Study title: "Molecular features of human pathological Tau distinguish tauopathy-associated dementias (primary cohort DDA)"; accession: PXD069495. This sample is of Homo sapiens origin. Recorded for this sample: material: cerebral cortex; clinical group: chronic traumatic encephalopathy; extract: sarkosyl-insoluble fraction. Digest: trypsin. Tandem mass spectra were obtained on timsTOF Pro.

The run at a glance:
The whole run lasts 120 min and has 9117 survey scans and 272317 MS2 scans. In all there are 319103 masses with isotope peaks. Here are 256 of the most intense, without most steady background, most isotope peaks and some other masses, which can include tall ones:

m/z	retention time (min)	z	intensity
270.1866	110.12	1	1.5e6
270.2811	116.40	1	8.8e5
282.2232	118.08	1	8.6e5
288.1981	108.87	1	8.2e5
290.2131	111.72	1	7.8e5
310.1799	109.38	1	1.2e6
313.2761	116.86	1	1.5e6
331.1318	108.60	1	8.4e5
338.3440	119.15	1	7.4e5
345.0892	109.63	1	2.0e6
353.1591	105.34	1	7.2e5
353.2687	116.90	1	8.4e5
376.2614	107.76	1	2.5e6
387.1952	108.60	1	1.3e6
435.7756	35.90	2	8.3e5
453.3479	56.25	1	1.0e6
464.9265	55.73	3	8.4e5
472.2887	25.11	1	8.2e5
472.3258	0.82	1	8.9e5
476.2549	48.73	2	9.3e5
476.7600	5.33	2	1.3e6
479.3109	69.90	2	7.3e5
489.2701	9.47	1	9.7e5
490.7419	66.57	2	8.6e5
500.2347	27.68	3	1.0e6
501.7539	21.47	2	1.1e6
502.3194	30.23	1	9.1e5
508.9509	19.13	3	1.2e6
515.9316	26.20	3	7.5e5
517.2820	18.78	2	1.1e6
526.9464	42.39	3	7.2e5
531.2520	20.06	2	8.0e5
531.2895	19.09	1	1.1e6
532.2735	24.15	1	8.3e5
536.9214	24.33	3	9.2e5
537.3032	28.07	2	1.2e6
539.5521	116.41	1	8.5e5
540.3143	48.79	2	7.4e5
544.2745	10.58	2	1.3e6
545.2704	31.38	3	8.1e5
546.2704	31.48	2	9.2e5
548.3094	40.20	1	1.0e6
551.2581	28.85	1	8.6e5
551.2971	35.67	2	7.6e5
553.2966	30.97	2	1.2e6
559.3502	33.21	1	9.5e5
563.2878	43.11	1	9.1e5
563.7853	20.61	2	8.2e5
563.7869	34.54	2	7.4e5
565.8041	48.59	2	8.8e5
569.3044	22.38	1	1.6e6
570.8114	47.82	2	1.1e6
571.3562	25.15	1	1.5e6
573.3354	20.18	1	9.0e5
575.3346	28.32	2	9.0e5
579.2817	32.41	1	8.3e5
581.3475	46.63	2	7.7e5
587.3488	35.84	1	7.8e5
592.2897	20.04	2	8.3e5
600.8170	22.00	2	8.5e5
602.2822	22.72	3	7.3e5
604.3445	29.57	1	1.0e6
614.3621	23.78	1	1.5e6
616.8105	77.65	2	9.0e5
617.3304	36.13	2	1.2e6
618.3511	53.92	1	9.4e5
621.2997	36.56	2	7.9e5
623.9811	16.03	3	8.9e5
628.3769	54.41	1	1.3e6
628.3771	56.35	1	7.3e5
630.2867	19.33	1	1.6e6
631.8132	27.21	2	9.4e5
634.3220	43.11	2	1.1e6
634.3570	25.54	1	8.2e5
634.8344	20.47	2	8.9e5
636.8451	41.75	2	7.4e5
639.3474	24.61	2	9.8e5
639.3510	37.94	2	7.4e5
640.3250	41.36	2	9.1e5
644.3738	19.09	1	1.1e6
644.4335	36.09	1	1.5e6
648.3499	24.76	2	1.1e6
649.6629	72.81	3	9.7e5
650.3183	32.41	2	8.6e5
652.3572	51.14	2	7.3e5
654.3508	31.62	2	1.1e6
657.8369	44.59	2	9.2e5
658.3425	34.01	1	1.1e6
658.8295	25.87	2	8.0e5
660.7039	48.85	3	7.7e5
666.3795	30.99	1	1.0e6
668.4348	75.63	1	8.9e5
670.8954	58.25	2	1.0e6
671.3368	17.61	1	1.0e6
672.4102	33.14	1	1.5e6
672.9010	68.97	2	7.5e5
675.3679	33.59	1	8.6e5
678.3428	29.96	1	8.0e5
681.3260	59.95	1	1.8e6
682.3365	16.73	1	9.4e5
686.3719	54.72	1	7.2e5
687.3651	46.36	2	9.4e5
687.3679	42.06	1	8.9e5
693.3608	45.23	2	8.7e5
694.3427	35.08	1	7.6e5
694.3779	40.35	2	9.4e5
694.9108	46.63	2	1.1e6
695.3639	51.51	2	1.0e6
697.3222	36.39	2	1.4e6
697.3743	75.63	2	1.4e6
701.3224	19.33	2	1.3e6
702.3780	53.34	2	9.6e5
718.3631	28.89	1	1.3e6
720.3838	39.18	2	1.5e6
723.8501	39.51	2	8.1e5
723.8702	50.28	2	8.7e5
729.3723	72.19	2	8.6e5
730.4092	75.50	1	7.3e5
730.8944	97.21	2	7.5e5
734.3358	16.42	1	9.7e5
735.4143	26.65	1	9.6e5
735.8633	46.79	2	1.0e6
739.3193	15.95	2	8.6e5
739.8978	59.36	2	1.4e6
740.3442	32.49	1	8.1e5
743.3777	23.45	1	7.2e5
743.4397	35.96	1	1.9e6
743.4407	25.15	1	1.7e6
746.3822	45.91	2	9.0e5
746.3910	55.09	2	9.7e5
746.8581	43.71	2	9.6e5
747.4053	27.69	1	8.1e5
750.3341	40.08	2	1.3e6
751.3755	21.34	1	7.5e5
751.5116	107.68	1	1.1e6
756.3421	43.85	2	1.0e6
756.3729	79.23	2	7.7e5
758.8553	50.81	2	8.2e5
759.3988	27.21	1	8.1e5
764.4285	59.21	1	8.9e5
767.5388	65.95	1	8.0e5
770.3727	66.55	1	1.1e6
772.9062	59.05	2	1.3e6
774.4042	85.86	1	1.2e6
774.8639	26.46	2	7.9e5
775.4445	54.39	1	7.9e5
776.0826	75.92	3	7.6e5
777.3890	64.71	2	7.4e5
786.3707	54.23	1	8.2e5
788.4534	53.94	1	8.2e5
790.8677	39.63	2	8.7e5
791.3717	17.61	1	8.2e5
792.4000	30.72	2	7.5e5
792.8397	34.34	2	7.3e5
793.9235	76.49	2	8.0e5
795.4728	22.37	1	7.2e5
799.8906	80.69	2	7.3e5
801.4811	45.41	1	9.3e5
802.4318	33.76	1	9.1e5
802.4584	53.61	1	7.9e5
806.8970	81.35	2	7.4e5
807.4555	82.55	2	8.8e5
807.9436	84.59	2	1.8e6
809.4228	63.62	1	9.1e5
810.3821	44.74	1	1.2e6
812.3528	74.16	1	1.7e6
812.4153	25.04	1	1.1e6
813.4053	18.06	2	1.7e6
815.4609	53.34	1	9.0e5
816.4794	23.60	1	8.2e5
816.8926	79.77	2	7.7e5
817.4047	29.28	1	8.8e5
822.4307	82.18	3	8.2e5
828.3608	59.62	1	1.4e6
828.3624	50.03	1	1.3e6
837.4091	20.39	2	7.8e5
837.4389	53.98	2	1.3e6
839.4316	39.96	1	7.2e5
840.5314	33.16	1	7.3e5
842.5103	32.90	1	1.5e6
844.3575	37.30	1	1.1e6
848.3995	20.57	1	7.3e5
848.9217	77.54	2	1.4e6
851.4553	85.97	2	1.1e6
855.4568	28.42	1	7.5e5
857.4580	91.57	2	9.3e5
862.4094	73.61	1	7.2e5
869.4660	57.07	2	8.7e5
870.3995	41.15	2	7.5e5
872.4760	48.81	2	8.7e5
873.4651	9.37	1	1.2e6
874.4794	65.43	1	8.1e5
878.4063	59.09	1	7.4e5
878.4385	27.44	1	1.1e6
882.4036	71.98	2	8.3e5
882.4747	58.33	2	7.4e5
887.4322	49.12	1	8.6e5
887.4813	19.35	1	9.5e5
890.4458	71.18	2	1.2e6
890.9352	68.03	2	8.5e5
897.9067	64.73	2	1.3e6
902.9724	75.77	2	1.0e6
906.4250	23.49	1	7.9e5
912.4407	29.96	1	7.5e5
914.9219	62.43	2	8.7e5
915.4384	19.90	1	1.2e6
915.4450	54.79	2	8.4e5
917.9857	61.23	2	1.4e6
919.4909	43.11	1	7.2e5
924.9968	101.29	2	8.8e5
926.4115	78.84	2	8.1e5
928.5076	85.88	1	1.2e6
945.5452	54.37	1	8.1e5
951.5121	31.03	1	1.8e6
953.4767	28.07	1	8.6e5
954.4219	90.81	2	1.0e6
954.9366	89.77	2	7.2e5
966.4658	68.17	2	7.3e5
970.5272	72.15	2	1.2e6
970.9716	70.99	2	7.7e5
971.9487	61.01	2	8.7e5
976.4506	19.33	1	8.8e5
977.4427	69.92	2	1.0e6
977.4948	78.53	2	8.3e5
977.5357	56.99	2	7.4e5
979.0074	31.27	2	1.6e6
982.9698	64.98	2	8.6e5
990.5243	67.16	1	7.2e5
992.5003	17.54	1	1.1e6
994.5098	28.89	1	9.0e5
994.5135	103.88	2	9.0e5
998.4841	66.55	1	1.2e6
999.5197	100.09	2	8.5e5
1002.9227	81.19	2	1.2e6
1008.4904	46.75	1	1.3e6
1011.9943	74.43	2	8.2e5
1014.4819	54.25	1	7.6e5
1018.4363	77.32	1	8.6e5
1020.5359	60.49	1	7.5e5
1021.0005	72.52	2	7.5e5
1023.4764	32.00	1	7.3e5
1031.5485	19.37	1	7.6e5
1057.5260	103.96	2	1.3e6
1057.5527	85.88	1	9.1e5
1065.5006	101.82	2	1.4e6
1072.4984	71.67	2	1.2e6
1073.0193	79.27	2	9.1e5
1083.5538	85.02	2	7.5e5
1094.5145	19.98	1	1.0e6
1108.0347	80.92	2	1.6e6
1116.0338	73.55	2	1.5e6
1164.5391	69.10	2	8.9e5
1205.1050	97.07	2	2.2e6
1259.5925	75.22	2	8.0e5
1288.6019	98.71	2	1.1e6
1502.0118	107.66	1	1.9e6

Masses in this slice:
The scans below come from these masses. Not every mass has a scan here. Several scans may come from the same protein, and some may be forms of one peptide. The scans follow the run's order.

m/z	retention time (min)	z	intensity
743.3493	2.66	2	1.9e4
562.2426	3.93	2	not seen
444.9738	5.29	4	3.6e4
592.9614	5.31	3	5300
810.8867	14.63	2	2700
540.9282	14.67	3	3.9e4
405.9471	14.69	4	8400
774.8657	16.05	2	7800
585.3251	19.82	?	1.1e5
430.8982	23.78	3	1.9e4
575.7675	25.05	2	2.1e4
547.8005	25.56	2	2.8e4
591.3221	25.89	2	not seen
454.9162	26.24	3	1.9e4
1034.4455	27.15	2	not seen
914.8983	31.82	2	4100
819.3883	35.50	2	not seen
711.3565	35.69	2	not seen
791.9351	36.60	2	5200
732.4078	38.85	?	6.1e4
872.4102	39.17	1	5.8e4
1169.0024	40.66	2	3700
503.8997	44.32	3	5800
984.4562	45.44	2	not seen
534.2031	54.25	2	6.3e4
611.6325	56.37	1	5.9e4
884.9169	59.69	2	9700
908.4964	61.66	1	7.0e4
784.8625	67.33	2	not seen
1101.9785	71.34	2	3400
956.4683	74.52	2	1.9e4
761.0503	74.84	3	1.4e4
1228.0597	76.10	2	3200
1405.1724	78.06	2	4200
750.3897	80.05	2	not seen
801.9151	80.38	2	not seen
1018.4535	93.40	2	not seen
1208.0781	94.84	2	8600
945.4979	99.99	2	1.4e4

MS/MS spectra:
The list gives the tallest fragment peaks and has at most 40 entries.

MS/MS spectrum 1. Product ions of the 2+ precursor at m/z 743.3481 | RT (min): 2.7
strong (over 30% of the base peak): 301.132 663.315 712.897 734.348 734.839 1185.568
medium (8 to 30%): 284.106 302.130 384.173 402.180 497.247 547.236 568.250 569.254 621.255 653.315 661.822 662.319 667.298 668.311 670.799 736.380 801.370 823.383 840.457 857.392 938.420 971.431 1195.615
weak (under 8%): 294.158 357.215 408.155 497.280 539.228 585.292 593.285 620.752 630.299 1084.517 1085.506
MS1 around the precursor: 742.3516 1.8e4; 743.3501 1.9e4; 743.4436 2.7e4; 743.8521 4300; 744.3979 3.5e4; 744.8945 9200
Peak assignments: y5+ = 663.315, y7+ +GH = 857.392, y8+ +N = 971.431, y9+ +I = 1084.517, y10+ +T = 1185.568, y10++ = 593.285, y11++ +H = 661.822, b2+ +YH = 301.132, b3+ +T = 402.180, b7+ = 823.383, b10++ +NC[Propionamide]E = 620.752, y3-H2O+ = 357.215, y11-NH3++ = 653.315, b3-H2O+ = 384.173, b4-H2O+ = 497.247, b6-H2O+ = 668.311, b9-H2O++ = 547.236, precursor-H2O++ = 734.348, precursor-NH3++ = 734.839, b10++ M+1 = 621.255, y11++ M+1 = 662.319
Peptide call: YHTINGHNC[Propionamide]EVK
Probability: 0.99
From: Heterogeneous nuclear ribonucleoprotein A3 (HNRNPA3, P51991)

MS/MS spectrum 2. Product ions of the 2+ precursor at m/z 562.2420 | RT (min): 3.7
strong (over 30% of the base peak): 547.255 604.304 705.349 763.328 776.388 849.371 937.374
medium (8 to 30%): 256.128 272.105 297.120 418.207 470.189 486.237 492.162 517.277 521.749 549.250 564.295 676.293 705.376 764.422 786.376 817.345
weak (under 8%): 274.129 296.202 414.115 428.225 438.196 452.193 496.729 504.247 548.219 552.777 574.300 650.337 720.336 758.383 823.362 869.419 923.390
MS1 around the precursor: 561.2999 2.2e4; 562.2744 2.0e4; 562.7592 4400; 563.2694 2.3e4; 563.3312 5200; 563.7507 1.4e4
Peak assignments: y4+ = 547.255, y4++ = 274.129, y5+ +E = 676.293, y6+ +S = 763.328, y7+ +C[Propionamide] = 937.374
Peptide call: SVC[Propionamide]SEPC[Propionamide]EK
Probability: 0.99
From: Metabotropic glutamate receptor 5 (GRM5, P41594)

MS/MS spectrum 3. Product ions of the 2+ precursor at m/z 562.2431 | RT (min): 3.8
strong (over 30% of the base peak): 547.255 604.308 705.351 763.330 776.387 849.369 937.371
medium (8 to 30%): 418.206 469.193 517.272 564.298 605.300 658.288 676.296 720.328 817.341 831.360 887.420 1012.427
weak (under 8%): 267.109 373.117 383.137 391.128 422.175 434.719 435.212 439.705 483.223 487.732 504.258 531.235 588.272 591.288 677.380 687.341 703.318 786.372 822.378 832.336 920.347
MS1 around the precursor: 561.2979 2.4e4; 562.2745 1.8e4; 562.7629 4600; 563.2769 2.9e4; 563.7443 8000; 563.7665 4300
Same precursor as scan 2 and at about the same time. Shared peaks include scan 2's y4+, y5+, y6+ and y7+.
Peak assignments: y4+ = 547.255, y5+ +E = 676.296, y6+ +S = 763.330, y7+ +C[Propionamide] = 937.371, y7++ = 469.193, y5-H2O+ = 658.288, y7-NH3+ = 920.347, int(C[Propionamide]SE-H2O) = 373.117, int(C[Propionamide]SE) = 391.128
Peptide call: SVC[Propionamide]SEPC[Propionamide]EK
Probability: 0.99
From: Metabotropic glutamate receptor 5 (GRM5, P41594)

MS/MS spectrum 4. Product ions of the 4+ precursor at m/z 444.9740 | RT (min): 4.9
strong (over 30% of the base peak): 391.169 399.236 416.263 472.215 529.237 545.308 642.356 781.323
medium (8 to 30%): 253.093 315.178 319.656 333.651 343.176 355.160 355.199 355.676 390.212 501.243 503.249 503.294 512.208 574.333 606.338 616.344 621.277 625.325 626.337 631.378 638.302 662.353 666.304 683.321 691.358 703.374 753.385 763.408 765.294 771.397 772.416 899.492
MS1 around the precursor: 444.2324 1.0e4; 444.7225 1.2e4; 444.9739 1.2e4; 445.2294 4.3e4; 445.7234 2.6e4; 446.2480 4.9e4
Peak assignments: y3+ +QLR = 416.263, y4+ +E = 545.308, y5+ +P = 642.356, y6+ +E = 771.397, y7+ +K = 899.492, b3+ +RGE = 343.176, b4+ +E = 472.215, b5+ +G = 529.237, b6+ +H = 666.304, b6++ = 333.651, b7+ +D = 781.323, b7++ = 391.169, y3-NH3+ = 399.236, y5-NH3+ = 625.325, y6-H2O+ = 753.385, b5-NH3+ = 512.208, a3+ = 315.178, a5+ = 501.243, a6+ = 638.302, int(HD) = 253.093, int(PEQ) = 355.160, int(PKE) = 355.199
Peptide call: RGEEGHDPKEPEQLR
Probability: 0.99
From: Heterogeneous nuclear ribonucleoprotein A3 (HNRNPA3, P51991)

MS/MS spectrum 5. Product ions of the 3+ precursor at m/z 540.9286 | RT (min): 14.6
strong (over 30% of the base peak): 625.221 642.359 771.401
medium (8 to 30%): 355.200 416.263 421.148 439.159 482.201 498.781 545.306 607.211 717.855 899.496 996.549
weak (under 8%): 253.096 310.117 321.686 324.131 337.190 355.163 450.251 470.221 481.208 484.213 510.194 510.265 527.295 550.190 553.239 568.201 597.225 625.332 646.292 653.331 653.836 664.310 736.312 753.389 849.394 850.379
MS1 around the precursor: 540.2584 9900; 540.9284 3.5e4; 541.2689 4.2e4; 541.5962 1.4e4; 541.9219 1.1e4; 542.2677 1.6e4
Relative to scan 4, the neutral mass is about 156.10 Da lighter. Shared peaks include scan 4's y3+, y4+, y5+, y6+ and y7+. Moved by the same mass: that scan's b6+ to 510.194 (b5+ here), b7+ to 625.221 (b6+ here).
Peak assignments: y3+ +QLR = 416.263, y4+ +E = 545.306, y5+ +P = 642.359, y5++ = 321.686, y6+ +E = 771.401, y7+ +K = 899.496, y7++ = 450.251, y8+ +P = 996.549, y8++ = 498.781, y11++ +GHD = 653.331, y12++ +E = 717.855, b5+ = 510.194, b6+ +D = 625.221, b8+ +PK = 850.379, y4-H2O+ = 527.295, y5-NH3+ = 625.332, y6-H2O+ = 753.389, b6-H2O+ = 607.211, b9-H2O++ = 481.208, a5+ = 482.201, a6+ = 597.225, int(HD) = 253.096, int(GHD) = 310.117, int(EGH) = 324.131, int(PKE-H2O) = 337.190, int(PEQ) = 355.163, int(PKE) = 355.200, int(EGHD) = 439.159, y11++ M+1 = 653.836
Peptide call: GEEGHDPKEPEQLR
Probability: 0.99
From: Heterogeneous nuclear ribonucleoprotein A3 (HNRNPA3, P51991)

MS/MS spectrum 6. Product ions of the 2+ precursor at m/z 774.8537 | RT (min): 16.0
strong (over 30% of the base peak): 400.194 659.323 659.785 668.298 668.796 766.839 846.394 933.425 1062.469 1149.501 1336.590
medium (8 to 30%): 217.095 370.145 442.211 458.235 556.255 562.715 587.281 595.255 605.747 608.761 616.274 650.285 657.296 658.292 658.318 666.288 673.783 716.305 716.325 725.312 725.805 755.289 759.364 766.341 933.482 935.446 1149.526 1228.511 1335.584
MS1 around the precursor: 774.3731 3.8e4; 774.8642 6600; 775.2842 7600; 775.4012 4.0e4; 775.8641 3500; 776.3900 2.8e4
Peak assignments: y4+ = 458.235, y5+ +E = 587.281, y6+ +A = 658.318, y7+ +T = 759.364, y8+ +S = 846.394, y9+ +S = 933.425, y10+ +E = 1062.469, y11+ +S = 1149.501, y12+ +W = 1335.584, y12++ = 668.298, y13++ +N = 725.312, b3+ +VNW = 400.194, b5+ +SE = 616.274, b11+ = 1228.511, b12++ +S = 658.292, y12-NH3++ = 659.785, y13-H2O++ = 716.305, precursor-NH3++ = 766.341, y12++ M+1 = 668.796, precursor-NH3++ M+1 = 766.839, y12+ M+1 = 1336.590
Peptide call: VNWSESSTAEHSSK
Probability: 0.99
From: Ankyrin repeat and sterile alpha motif domain-containing protein 1B (ANKS1B, Q7Z6G8)

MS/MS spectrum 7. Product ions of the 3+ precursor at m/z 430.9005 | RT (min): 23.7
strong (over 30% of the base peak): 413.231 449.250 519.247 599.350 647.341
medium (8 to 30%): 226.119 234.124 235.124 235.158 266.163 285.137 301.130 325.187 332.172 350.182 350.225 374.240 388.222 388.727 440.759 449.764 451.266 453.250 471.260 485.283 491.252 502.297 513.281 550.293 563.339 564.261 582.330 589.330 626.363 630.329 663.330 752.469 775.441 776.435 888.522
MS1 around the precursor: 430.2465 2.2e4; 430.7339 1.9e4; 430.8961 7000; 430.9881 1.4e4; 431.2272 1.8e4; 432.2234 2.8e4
Peak assignments: y3+ +YLR = 451.266, y6+ +PVQ = 775.441, y6++ = 388.222, y7+ +I = 888.522
Peptide call: C[Propionamide]DLIPVQYLR
Probability: 0.25
Other contenders: DVAVMQLRSGSK, 0.05
The fragments do not clearly separate these candidates.
From: Metabotropic glutamate receptor 5 (GRM5, P41594), if the peptide is right

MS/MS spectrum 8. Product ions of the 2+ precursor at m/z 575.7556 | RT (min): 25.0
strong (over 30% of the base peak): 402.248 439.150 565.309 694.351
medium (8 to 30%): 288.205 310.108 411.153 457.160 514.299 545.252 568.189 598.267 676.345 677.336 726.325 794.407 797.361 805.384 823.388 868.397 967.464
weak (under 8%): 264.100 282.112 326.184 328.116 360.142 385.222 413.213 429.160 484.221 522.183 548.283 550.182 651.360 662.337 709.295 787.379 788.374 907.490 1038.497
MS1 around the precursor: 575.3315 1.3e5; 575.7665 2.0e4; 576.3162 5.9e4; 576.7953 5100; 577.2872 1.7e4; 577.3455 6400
Peak assignments: y2+ +LR = 288.205, y3+ +N = 402.248, y4+ +Y = 565.309, y5+ +E = 694.351, y6+ +E = 823.388, b3+ +[Glu->pyro-Glu]-EDT = 328.116, b4+ +E = 457.160, y3-NH3+ = 385.222, y4-NH3+ = 548.283, y5-H2O+ = 676.345, y5-NH3+ = 677.336, y6-H2O+ = 805.384, b3-H2O+ = 310.108, b4-H2O+ = 439.150, b5-H2O+ = 568.189, a4+ = 429.160, int(TEE) = 360.142
Peptide call: [Glu->pyro-Glu]-EDTEEYNLR
Probability: 0.75
From: Heterogeneous nuclear ribonucleoprotein A3 (HNRNPA3, P51991), if the peptide is right

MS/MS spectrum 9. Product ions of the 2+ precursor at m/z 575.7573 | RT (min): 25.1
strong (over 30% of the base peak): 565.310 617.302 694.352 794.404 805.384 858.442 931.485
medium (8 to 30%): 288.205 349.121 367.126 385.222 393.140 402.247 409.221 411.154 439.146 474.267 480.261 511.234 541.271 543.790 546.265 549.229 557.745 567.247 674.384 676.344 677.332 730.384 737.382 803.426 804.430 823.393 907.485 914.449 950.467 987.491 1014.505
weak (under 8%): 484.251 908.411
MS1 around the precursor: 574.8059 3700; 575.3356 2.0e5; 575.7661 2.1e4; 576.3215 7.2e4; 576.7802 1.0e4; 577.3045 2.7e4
Peak assignments: y2+ +LR = 288.205, y3+ +N = 402.247, y4+ +Y = 565.310, y5+ +E = 694.352, y6+ +E = 823.393, y8++ +DT[Dehydrated] = 511.234, y3-NH3+ = 385.222, y5-H2O+ = 676.344, y5-NH3+ = 677.332, y6-H2O+ = 805.384, b4-H2O+ = 439.146, precursor-NH3++ = 567.247
Peptide call: EDT[Dehydrated]EEYNLR
Probability: 0.40
Other contenders: ED[Dehydrated]TEEYNLR, 0.35; E[Dehydrated]DTEEYNLR, 0.10; EDTE[Dehydrated]EYNLR, 0.05
Localization is not certain.
From: Heterogeneous nuclear ribonucleoprotein A3 (HNRNPA3, P51991)

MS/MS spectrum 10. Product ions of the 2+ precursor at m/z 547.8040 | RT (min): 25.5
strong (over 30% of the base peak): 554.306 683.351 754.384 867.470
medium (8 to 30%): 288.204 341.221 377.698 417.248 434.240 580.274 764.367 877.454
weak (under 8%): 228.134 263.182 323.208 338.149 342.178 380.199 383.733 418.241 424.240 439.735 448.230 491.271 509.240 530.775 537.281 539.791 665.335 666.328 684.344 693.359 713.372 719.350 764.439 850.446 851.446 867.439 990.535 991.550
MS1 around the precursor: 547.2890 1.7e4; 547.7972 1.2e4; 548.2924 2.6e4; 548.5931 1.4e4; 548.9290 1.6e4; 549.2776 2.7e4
Peak assignments: y2+ +IR = 288.204, y3+ +E = 417.248, y4+ +H = 554.306, y5+ +E = 683.351, y5++ = 342.178, y6+ +A = 754.384, y6++ = 377.698, y7+ +I = 867.470, y7++ = 434.240, b2+ +NI = 228.134, b3+ +I = 341.221, y4-NH3+ = 537.281, y5-H2O+ = 665.335, y5-NH3+ = 666.328, y7-NH3+ = 850.446, b3-H2O+ = 323.208, int(AEH) = 338.149, int(EHEI) = 509.240
Peptide call: NIIAEHEIR
Probability: 0.99
From: Ankyrin repeat and sterile alpha motif domain-containing protein 1B (ANKS1B, Q7Z6G8)

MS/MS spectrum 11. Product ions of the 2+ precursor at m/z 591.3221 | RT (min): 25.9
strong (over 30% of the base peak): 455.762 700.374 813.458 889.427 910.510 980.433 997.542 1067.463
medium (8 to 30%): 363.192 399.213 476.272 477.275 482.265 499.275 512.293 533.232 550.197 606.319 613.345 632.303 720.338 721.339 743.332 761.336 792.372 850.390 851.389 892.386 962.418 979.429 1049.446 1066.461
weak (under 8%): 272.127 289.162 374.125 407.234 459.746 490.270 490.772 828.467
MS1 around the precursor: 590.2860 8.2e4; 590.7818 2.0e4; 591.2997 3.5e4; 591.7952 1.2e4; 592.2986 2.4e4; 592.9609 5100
Peak assignments: y3+ +SHR = 399.213, y4+ +L = 512.293, y5+ +T = 613.345, y6+ +S = 700.374, y7+ +I = 813.458, y7++ = 407.234, y8+ +P = 910.510, y8++ = 455.762, y9+ +S = 997.542, y9++ = 499.275, b3+ +SPS = 272.127, b5+ +PI = 482.265, y9-H2O++ = 490.270, y9-H2O++ M+1 = 490.772
Peptide call: SPSPISTLSHR
Probability: 0.99
From: Metabotropic glutamate receptor 5 (GRM5, P41594)

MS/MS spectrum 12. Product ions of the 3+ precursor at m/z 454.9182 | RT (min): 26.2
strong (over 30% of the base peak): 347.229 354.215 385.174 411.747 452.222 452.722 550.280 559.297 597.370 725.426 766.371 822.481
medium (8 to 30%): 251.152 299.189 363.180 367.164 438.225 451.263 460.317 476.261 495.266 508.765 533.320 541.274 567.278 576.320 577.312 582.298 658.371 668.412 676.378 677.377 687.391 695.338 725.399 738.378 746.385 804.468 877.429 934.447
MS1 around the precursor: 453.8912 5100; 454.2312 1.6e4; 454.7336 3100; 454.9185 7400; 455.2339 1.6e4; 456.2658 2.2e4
Peak assignments: y3+ +TVK = 347.229, y4+ +L = 460.317, y5+ +H = 597.370, y5++ = 299.189, y6+ +A = 668.412, y7+ +G = 725.426, y8+ +P = 822.481, y8++ = 411.747, b7+ = 695.338, b8+ +A = 766.371, b9++ +H = 452.222, b10++ +L = 508.765, y7-H2O++ = 354.215, y8-H2O+ = 804.468, b11-H2O++ = 550.280, a8+ = 738.378, int(HL) = 251.152, int(PGAH) = 363.180, int(HLTV) = 451.263, int(PGAHL) = 476.261, int(PGAHLT) = 577.312
Peptide call: [Glu->pyro-Glu]-EDSVKPGAHLTVK
Probability: 0.70
From: Heterogeneous nuclear ribonucleoprotein A3 (HNRNPA3, P51991), if the peptide is right

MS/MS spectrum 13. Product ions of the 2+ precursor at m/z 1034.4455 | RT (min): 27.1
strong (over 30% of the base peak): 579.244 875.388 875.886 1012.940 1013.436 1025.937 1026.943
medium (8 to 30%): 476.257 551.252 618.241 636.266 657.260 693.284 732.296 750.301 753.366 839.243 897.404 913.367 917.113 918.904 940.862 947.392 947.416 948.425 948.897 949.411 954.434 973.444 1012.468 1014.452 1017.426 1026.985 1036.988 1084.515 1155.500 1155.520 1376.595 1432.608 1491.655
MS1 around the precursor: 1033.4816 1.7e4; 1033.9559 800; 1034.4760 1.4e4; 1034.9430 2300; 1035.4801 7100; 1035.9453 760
Peak assignments: y4+ = 476.257, y7+ +GGY = 753.366, y9+ +GS = 897.404, y10+ +G = 954.434, y13+ +GSG = 1155.520, y16+ +GGY = 1432.608, y19++ +PYG = 875.388, y20++ +S = 918.904, y21++ +G = 947.416, b6+ = 579.244, b7+ +G = 636.266, b8+ +G = 693.284, b9+ +G = 750.301, b10+ +Y = 913.367, b22++ = 947.392, b7-H2O+ = 618.241, b9-H2O+ = 732.296, precursor-NH3++ = 1025.937
Peptide call: SSGSPYGGGYGSGGGSGGYGSR[Deamidated]R
Probability: 0.60
Other contenders: SSGSPYGGGYGSGGGSGGYGSRR[Deamidated], 0.30
Localization is not certain.
From: Heterogeneous nuclear ribonucleoprotein A3 (HNRNPA3, P51991)

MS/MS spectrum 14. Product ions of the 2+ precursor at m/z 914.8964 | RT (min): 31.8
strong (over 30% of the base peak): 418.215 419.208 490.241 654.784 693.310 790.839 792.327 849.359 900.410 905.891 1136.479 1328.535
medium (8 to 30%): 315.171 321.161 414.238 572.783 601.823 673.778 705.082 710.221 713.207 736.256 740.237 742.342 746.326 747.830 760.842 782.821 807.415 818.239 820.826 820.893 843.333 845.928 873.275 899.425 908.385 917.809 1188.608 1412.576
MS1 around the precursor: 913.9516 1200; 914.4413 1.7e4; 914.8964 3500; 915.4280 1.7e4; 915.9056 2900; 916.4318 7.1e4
Peak assignments: y2+ +C[Propionamide]K = 321.161, y3+ +P = 418.215, y5+ +C[Propionamide]T = 693.310, y9+ = 1328.535, b3+ +KGE = 315.171, b4+ +V = 414.238, b7+ +SC[Propionamide]C[Propionamide] = 849.359, precursor-H2O++ = 905.891
Peptide call: KGEVSC[Propionamide]C[Propionamide]WTC[Propionamide]TPC[Propionamide]K
Probability: 0.99
From: Metabotropic glutamate receptor 5 (GRM5, P41594)

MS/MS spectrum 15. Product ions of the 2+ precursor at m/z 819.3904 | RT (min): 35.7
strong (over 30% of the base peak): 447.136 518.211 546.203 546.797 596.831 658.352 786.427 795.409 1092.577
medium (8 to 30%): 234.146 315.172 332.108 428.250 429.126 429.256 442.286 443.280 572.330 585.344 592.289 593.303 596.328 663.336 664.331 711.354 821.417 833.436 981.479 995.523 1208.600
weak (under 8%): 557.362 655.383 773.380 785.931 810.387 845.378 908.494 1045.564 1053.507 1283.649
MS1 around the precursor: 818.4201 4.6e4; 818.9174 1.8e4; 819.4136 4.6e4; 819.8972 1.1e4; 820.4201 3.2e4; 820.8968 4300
Peak assignments: y6+ = 658.352, y7+ +H = 795.409, y8+ +L = 908.494, y9+ +S = 995.523, y10+ +P = 1092.577, y10++ = 546.797, y11++ +V = 596.328, y13++ +DD = 711.354, b3+ +TDD = 332.108, b4+ +D = 447.136, b5+ +V = 546.203, b4-H2O+ = 429.126, a5+ = 518.211, precursor-H2O++ = 810.387, y11++ M+1 = 596.831
Peptide call: TDDDVPSLHSEPVAR
Probability: 0.99
From: Metabotropic glutamate receptor 5 (GRM5, P41594)

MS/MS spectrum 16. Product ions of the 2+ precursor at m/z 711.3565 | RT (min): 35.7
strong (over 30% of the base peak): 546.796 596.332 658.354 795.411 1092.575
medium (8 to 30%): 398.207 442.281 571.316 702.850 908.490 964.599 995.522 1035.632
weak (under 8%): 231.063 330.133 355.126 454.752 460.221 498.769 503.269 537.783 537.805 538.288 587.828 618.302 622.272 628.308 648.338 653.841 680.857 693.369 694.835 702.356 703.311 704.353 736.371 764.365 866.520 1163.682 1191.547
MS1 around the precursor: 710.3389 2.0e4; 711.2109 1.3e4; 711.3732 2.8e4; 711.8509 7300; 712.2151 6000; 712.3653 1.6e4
Compared with scan 15, this peptide measures about 216.07 Da lighter. Shared peaks include that scan's y6+, y7+, y8+, y9+, y10+, y10++ and y11++. Moved by the same mass: scan 15's b4+ to 231.063 (b2+ here), b5+ to 330.133 (b3+ here).
Peak assignments: y4+ = 442.281, y5+ +E = 571.316, y6+ +S = 658.354, y7+ +H = 795.411, y7++ = 398.207, y8+ +L = 908.490, y8++ = 454.752, y9+ +S = 995.522, y10+ +P = 1092.575, y10++ = 546.796, y11++ +V = 596.332, y12++ +D = 653.841, b2+ +DD = 231.063, b3+ +V = 330.133, b7+ = 764.365, y10-H2O++ = 537.783, y10-NH3++ = 538.288, precursor-H2O++ = 702.356, precursor-NH3++ = 702.850
Peptide call: DDVPSLHSEPVAR
Probability: 0.99
From: Metabotropic glutamate receptor 5 (GRM5, P41594)

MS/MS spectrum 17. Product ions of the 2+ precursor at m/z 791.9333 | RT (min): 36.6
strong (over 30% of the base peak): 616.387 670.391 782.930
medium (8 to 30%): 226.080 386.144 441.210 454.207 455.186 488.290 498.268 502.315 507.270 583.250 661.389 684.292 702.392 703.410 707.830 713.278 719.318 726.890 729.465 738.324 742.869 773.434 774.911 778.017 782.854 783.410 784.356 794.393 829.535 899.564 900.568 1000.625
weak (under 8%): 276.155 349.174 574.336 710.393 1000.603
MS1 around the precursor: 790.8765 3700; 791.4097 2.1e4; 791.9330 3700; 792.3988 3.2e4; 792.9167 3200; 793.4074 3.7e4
Peak assignments: y4+ = 488.290, y5+ +K = 616.387, y6+ +I = 729.465, y8+ +AV = 899.564, y9+ +T = 1000.625, y12++ +PNQ = 670.391, b4+ = 455.186, b5+ +Q = 583.250, b6+ +T = 684.292, y12-H2O++ = 661.389, b2-H2O+ = 226.080, precursor-H2O++ = 782.930, precursor-NH3++ = 783.410, int(PNQT) = 441.210, int(NPNQ) = 454.207, y8+ M+1 = 900.568
Peptide call: ENPNQTAVIKPFPK
Probability: 0.99
From: Metabotropic glutamate receptor 5 (GRM5, P41594)

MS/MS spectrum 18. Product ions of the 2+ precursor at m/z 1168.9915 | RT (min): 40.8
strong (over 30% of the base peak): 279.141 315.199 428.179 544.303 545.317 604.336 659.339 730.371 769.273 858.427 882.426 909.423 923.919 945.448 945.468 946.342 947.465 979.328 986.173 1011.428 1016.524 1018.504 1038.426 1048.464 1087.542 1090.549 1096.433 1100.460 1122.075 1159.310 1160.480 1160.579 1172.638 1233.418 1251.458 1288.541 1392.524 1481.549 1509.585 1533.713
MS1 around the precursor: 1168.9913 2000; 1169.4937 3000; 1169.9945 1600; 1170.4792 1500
Peak assignments: y3+ +APK = 315.199, y6+ +GAT = 544.303, y7+ +D = 659.339, y8+ +A = 730.371, y10+ +GA = 858.427, y11+ +S = 945.468, y13+ +AA = 1087.542, y22++ = 1011.428, b9+ = 979.328, b14+ = 1392.524, y23-NH3++ = 1038.426, precursor-NH3++ = 1160.480
Peptide call: EDASAEDSC[Propionamide]AEAAASGAADGATAPK
Probability: 0.90
From: IQ motif and SEC7 domain-containing protein 3 (IQSEC3, Q9UPP2)

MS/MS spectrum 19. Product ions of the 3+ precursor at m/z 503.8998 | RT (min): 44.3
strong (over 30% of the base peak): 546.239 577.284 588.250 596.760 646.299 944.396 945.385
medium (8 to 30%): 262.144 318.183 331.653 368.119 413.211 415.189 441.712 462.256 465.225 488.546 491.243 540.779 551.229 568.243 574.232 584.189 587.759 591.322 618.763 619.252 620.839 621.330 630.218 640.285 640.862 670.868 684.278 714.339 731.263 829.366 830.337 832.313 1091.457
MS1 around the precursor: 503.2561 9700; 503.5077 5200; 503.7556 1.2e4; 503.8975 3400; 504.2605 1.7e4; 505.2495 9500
Peak assignments: y2+ +DK = 262.144, y4+ +TV = 462.256, y5+ +D = 577.284, y6+ +H = 714.339, y7+ +D = 829.366, y7++ = 415.189, y8+ +D = 944.396, y9+ +F = 1091.457, y9++ = 546.239, y10++ +T = 596.760, y11++ +V = 646.299, b3+ +AFV = 318.183, y10-H2O++ = 587.759, y10-NH3++ = 588.250, int(DDH) = 368.119
Peptide call: AFVTFDDHDTVDK
Probability: 0.99
From: Heterogeneous nuclear ribonucleoprotein A3 (HNRNPA3, P51991)

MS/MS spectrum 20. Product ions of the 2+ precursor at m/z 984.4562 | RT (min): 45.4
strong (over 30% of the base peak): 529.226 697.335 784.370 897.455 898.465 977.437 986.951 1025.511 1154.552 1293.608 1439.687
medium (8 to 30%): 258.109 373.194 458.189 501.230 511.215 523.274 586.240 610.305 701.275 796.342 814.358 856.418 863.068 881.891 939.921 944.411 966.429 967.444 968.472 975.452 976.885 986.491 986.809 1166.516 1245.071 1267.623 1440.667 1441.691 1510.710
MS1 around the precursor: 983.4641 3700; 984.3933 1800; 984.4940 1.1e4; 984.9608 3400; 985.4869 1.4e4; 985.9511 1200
Peak assignments: y5+ = 523.274, y6+ +S = 610.305, y7+ +S = 697.335, y8+ +S = 784.370, y9+ +L = 897.455, y10+ +Q = 1025.511, y11+ +E = 1154.552, y14+ +GDL = 1439.687, y15+ +A = 1510.710, b3+ +GAE = 258.109, b5+ +AE = 458.189, b6+ +A = 529.226, b8+ +GD = 701.275, b9+ +L = 814.358, b6-H2O+ = 511.215, b9-H2O+ = 796.342, a6+ = 501.230, precursor-H2O++ = 975.452, y9+ M+1 = 898.465
Peptide call: GAEAEAGDLEQLSSSSTSTK
Probability: 0.99
From: IQ motif and SEC7 domain-containing protein 3 (IQSEC3, Q9UPP2)

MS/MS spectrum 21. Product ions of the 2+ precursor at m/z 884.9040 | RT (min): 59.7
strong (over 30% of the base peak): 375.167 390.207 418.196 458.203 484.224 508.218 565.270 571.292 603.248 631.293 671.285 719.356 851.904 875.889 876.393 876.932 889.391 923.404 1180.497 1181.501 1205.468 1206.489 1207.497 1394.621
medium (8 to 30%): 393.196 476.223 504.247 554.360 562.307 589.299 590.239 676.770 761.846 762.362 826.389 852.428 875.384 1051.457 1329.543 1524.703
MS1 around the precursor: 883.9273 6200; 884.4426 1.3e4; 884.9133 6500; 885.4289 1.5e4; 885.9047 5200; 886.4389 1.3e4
Peak assignments: y3+ +C[Propionamide]YK = 484.224, y4+ +F = 631.293, y6+ +YE = 923.404, y7+ +Q = 1051.457, y8+ +E = 1180.497, y10+ +TL = 1394.621, y11++ +Q = 761.846, b3+ +M[Oxidation]VQ = 375.167, b4+ +T = 476.223, b5+ +L = 589.299, b4-H2O+ = 458.203, b5-H2O+ = 571.292, precursor-H2O++ = 875.889, precursor-NH3++ = 876.393, y8+ M+1 = 1181.501
Peptide call: M[Oxidation]VQTLEQYEFC[Propionamide]YK
Probability: 0.99
From: Receptor-type tyrosine-protein phosphatase alpha (PTPRA, P18433) (or a close relative)

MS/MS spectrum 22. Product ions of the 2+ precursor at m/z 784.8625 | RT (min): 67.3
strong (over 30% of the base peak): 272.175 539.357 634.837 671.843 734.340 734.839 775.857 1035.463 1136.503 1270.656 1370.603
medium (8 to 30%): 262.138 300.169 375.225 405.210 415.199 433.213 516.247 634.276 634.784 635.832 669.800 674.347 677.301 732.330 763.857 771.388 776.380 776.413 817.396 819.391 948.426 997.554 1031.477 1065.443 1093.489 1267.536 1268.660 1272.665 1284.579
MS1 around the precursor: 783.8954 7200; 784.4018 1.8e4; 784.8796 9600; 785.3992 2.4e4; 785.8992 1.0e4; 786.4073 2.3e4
Peak assignments: y2+ +DK = 262.138, y3+ +I = 375.225, y6+ +WEE = 819.391, y7+ +E = 948.426, y8+ +S = 1035.463, y9+ +T = 1136.503, y11+ +SF = 1370.603, y12++ +P = 734.340, b4+ = 433.213, b9+ = 1065.443, y11-NH3++ = 677.301, b4-H2O+ = 415.199, b5-H2O+ = 516.247, b7-H2O+ = 732.330, a4+ = 405.210, precursor-H2O++ = 775.857, y12++ M+1 = 734.839
Peptide call: TPSFTSEWEEIDK
Probability: 0.99
From: Ankyrin repeat and sterile alpha motif domain-containing protein 1B (ANKS1B, Q7Z6G8)

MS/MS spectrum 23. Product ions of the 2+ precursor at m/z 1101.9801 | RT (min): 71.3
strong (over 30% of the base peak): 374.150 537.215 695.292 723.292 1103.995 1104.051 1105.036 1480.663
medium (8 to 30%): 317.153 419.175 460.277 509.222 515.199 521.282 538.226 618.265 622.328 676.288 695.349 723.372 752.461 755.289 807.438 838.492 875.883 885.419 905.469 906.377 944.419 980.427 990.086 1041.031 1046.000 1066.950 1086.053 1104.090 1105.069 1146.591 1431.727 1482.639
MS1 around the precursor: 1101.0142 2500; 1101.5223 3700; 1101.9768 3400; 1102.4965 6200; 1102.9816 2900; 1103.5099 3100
Peak assignments: y5+ = 622.328, y6+ +T = 723.372, y12+ = 1480.663, b3+ +C[Propionamide]AQ = 374.150, b4+ +Y = 537.215, b5+ +W = 723.292, a5+ = 695.292
Peptide call: C[Propionamide]AQYWPDQGC[Propionamide]WTYGNIR
Probability: 0.90
From: Receptor-type tyrosine-protein phosphatase alpha (PTPRA, P18433)

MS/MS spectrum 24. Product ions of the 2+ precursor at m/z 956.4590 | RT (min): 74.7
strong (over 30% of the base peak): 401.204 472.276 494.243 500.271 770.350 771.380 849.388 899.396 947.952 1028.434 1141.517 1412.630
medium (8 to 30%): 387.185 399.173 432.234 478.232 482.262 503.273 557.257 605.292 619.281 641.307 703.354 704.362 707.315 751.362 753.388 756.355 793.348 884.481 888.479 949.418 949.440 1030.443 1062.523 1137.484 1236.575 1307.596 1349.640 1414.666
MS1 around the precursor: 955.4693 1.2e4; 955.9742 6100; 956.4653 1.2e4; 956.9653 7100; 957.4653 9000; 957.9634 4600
Peak assignments: y4+ = 494.243, y5+ +F = 641.307, y6+ +E = 770.350, y7+ +E = 899.396, y8+ +E = 1028.434, y9+ +I = 1141.517, b4+ = 401.204, b5+ +V = 500.271, b5-H2O+ = 482.262, a5+ = 472.276
Peptide call: TLADVNGVIEEEFTM[Oxidation]AR as its M+1 isotope
Probability: 0.90
From: Kinesin heavy chain isoform 5C (KIF5C, O60282)

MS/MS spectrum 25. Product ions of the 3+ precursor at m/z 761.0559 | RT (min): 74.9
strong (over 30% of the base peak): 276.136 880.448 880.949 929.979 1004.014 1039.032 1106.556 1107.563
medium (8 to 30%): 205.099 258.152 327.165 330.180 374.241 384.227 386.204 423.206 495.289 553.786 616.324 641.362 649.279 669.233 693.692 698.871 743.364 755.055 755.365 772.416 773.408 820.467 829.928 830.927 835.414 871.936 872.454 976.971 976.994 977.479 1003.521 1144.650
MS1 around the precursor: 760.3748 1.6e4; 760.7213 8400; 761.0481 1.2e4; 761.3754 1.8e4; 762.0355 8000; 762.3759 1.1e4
Peak assignments: y3+ +VQK = 374.241, y10+ = 1144.650, y11++ +H = 641.362, y12++ +D = 698.871, y14++ +FD = 829.928, y15++ +T = 880.448, y16++ +V = 929.979, y17++ +F = 1003.521, y18++ +A = 1039.032, b2+ +GF = 205.099, b3+ +A = 276.136, b4+ +F = 423.206, b18++ = 1004.014, y15-NH3++ = 871.936, precursor-H2O+++ = 755.055, precursor-NH3+++ = 755.365, y15++ M+1 = 880.949
Peptide call: GFAFVTFDDHDTVDKIVVQK
Probability: 0.90
Other contenders: GFAFVTFDDHDSVDKIVIQK, 0.05
The fragments do not clearly separate these candidates.
From: Heterogeneous nuclear ribonucleoprotein A3 (HNRNPA3, P51991)

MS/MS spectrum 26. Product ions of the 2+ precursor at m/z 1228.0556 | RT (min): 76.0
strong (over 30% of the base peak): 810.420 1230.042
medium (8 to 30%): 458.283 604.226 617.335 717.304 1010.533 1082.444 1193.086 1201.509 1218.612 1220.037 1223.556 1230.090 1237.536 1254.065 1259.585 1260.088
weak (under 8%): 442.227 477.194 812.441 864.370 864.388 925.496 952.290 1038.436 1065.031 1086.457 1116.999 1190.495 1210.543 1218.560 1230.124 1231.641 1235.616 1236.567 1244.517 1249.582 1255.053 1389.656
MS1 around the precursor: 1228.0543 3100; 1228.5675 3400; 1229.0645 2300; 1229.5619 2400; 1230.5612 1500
Peak assignments: y7+ = 810.420, y9+ +SL = 1010.533, y12+ +YSE = 1389.656, b4+ = 604.226, b5+ +L = 717.304, b6+ +F = 864.370
Peptide call: WDC[Propionamide]QLFDSYSESLPANQQPR
Probability: 0.90
From: RalBP1-associated Eps domain-containing protein 2 (REPS2, Q8NFH8)

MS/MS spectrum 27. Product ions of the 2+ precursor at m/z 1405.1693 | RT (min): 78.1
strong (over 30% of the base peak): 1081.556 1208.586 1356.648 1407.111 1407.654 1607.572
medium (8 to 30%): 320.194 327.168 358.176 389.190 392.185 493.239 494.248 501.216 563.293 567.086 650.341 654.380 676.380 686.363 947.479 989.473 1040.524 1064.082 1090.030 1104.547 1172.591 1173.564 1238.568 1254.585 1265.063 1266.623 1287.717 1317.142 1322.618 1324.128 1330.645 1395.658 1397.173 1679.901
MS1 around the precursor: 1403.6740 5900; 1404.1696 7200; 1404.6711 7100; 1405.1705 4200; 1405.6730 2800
Peak assignments: -
Peptide call: unidentified

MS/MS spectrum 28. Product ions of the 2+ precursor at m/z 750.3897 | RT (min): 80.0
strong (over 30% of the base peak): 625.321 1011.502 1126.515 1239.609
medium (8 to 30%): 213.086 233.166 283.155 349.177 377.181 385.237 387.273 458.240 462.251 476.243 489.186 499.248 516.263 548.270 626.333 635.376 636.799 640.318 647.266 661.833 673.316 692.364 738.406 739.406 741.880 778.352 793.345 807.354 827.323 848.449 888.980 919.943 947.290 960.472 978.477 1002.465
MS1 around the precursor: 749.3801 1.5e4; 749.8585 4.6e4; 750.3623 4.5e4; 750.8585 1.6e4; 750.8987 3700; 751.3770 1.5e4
Peak assignments: y3+ +SDK = 349.177, y4+ +L = 462.251, y5+ +Y = 625.321, y6+ +L = 738.406, y9+ +DSA = 1011.502, y10+ +D = 1126.515, y11+ +L = 1239.609, b6-H2O+ = 673.316, a2+ = 233.166, precursor-NH3++ = 741.880
Peptide call: FILDDSALYLSDK
Probability: 0.99
From: Autophagy-related protein 2 homolog A (ATG2A, Q2TAZ0)

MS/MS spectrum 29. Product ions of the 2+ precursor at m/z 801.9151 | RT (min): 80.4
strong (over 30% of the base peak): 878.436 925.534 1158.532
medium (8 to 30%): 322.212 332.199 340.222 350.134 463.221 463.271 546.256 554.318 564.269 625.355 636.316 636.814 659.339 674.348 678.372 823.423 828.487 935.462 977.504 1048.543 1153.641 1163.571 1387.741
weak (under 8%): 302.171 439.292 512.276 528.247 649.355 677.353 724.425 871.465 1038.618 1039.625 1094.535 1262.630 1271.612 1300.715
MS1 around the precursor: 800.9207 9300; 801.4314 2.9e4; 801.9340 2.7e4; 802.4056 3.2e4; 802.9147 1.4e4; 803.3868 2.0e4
Peak assignments: y7+ = 823.423, y10+ +N[Deamidated]GY = 1158.532, y11+ +I = 1271.612, y11++ = 636.316, b3+ +AFL = 332.199, y10-CH4SO+ = 1094.535, y11++ M+1 = 636.814
Peptide call: AFLIN[Deamidated]GYTSM[Oxidation]DLLK
Probability: 0.45
From: Ankyrin repeat and sterile alpha motif domain-containing protein 1B (ANKS1B, Q7Z6G8), if the peptide is right

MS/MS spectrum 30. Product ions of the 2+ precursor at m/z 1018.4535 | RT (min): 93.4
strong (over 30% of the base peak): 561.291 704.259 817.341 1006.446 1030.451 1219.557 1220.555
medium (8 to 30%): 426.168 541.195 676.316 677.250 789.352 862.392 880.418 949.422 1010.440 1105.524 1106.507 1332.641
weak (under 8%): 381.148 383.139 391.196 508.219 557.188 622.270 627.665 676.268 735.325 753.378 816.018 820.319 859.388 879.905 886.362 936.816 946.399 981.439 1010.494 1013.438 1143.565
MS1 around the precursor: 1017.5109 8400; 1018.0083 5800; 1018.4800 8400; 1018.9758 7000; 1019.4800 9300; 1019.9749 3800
Peak assignments: y5+ = 561.291, y6+ +D = 676.316, y7+ +W = 862.392, y8+ +S = 949.422, y9+ +G = 1006.446, y10+ +V = 1105.524, y11+ +N = 1219.557, y12+ +I = 1332.641, b3+ +DYF = 426.168, b4+ +D = 541.195, b5+ +Y = 704.259, b6+ +I = 817.341, b8+ +NV = 1030.451, b8-NH3+ = 1013.438, a6+ = 789.352, int(YIN) = 391.196, y11+ M+1 = 1220.555
Peptide call: DYFDYINVGSWDN[Deamidated]GELK
Probability: 0.90
From: Metabotropic glutamate receptor 5 (GRM5, P41594)

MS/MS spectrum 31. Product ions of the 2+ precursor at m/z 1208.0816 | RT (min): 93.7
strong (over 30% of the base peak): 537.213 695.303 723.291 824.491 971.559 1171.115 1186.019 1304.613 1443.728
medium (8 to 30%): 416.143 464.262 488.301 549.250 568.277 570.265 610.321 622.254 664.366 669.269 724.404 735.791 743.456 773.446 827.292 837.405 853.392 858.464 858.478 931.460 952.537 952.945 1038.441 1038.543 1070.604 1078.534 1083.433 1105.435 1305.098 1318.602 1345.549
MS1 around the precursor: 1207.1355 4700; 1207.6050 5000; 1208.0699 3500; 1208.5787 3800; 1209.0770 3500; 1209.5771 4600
Peak assignments: y4+ = 488.301, b4+ = 537.213, b5+ +W = 723.291, y17-NH3++ = 931.460
Peptide call: C[Propionamide]AQYWPSDGLVSYGDITVELK
Probability: 0.60
From: Receptor-type tyrosine-protein phosphatase alpha (PTPRA, P18433), if the peptide is right

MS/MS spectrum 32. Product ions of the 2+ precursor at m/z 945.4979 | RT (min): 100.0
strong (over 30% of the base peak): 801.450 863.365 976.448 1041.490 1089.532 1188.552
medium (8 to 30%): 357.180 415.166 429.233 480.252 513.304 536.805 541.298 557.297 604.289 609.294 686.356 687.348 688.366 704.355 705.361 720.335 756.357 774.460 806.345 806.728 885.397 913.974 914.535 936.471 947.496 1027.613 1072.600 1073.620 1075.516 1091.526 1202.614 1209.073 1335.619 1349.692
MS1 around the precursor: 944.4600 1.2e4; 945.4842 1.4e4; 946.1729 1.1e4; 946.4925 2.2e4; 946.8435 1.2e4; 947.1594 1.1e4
Peak assignments: y5+ = 604.289, y7+ +SD = 806.345, y8+ +G = 863.365, y9+ +L = 976.448, y10+ +L = 1089.532, y11+ +L = 1202.614, y12+ +F = 1349.692, b6+ = 541.298, b7+ +F = 688.366, b8+ +L = 801.450, b9+ +L = 914.535, b10+ +L = 1027.613, a6+ = 513.304
Peptide call: LGLAGEFLLLGSDGWADR
Probability: 0.90
From: Metabotropic glutamate receptor 5 (GRM5, P41594)
Looks chimeric with: SLIDQFFGVEFETTMK (2+), giving b4+ = 429.233, y4+ = 480.252, b5+ = 557.297, y5+ = 609.294, y6+ = 756.357, y7+ = 885.397, y9+ = 1041.490, y10+ = 1188.552

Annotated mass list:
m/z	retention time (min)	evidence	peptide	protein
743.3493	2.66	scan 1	YHTINGHNC[Propionamide]EVK	HNRNPA3
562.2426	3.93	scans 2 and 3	SVC[Propionamide]SEPC[Propionamide]EK	GRM5
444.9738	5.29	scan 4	RGEEGHDPKEPEQLR	HNRNPA3
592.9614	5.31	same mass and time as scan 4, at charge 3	RGEEGHDPKEPEQLR	HNRNPA3
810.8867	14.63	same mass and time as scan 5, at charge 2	GEEGHDPKEPEQLR	HNRNPA3
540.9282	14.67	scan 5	GEEGHDPKEPEQLR	HNRNPA3
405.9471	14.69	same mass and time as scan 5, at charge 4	GEEGHDPKEPEQLR	HNRNPA3
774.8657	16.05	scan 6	VNWSESSTAEHSSK	ANKS1B
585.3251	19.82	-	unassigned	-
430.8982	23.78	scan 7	C[Propionamide]DLIPVQYLR (only a guess)	GRM5, if the peptide is right
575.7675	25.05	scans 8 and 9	[Glu->pyro-Glu]-EDTEEYNLR (uncertain)	HNRNPA3, if the peptide is right
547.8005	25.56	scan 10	NIIAEHEIR	ANKS1B
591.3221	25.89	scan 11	SPSPISTLSHR	GRM5
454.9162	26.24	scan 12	[Glu->pyro-Glu]-EDSVKPGAHLTVK (uncertain)	HNRNPA3, if the peptide is right
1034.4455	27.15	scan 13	SSGSPYGGGYGSGGGSGGYGSR[Deamidated]R (site uncertain)	HNRNPA3
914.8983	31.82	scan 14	KGEVSC[Propionamide]C[Propionamide]WTC[Propionamide]TPC[Propionamide]K	GRM5
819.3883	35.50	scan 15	TDDDVPSLHSEPVAR	GRM5
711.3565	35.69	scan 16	DDVPSLHSEPVAR	GRM5
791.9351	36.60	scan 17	ENPNQTAVIKPFPK	GRM5
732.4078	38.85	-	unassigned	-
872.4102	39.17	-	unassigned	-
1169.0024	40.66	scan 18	EDASAEDSC[Propionamide]AEAAASGAADGATAPK	IQSEC3
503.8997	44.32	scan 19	AFVTFDDHDTVDK	HNRNPA3
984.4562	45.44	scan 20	GAEAEAGDLEQLSSSSTSTK	IQSEC3
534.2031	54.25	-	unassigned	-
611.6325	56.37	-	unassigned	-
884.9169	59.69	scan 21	M[Oxidation]VQTLEQYEFC[Propionamide]YK	PTPRA (or a close relative)
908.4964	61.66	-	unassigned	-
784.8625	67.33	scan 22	TPSFTSEWEEIDK	ANKS1B
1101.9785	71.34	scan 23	C[Propionamide]AQYWPDQGC[Propionamide]WTYGNIR	PTPRA
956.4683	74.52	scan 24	TLADVNGVIEEEFTM[Oxidation]AR as its M+1 isotope	KIF5C
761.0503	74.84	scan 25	GFAFVTFDDHDTVDKIVVQK	HNRNPA3
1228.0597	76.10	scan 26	WDC[Propionamide]QLFDSYSESLPANQQPR	REPS2
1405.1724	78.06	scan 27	unassigned	-
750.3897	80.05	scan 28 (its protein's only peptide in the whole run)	FILDDSALYLSDK	ATG2A (rests on one peptide)
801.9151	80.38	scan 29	AFLIN[Deamidated]GYTSM[Oxidation]DLLK (only a guess)	ANKS1B, if the peptide is right
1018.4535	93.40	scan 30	DYFDYINVGSWDN[Deamidated]GELK	GRM5
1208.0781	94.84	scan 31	C[Propionamide]AQYWPSDGLVSYGDITVELK (uncertain)	PTPRA, if the peptide is right
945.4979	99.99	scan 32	LGLAGEFLLLGSDGWADR	GRM5

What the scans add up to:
- Scans 1, 4, 5, 9, 13, 19 and 25: 7 peptides of Heterogeneous nuclear ribonucleoprotein A3 (HNRNPA3, P51991). These scans cover residues 21-35, 135-143, 168-199 and 355-377 of its 378 residues. Scans 8 and 12 may belong here too.
- Scans 2, 3, 11, 14, 15, 16, 17, 30 and 32: 8 peptides of Metabotropic glutamate receptor 5 (GRM5, P41594). These scans cover residues 293-310, 477-493, 509-517, 525-538, 941-954, 1018-1028 and 1035-1049 of its 1212 residues. Scan 7 may belong here too.
- Scans 6, 10 and 22: 3 peptides of Ankyrin repeat and sterile alpha motif domain-containing protein 1B (ANKS1B, Q7Z6G8). These scans cover residues 754-767, 773-785 and 1123-1131 of its 1248 residues. Scan 29 may belong here too.
- Scans 18 and 20: 2 peptides of IQ motif and SEC7 domain-containing protein 3 (IQSEC3, Q9UPP2). These scans cover residues 546-570 and 586-605 of its 1182 residues.
- Scans 21 and 23: 2 peptides of Receptor-type tyrosine-protein phosphatase alpha (PTPRA, P18433). These scans cover residues 350-366 and 774-786 of its 802 residues. 1 of the peptides could also come from a close relative. Scan 31 may belong here too.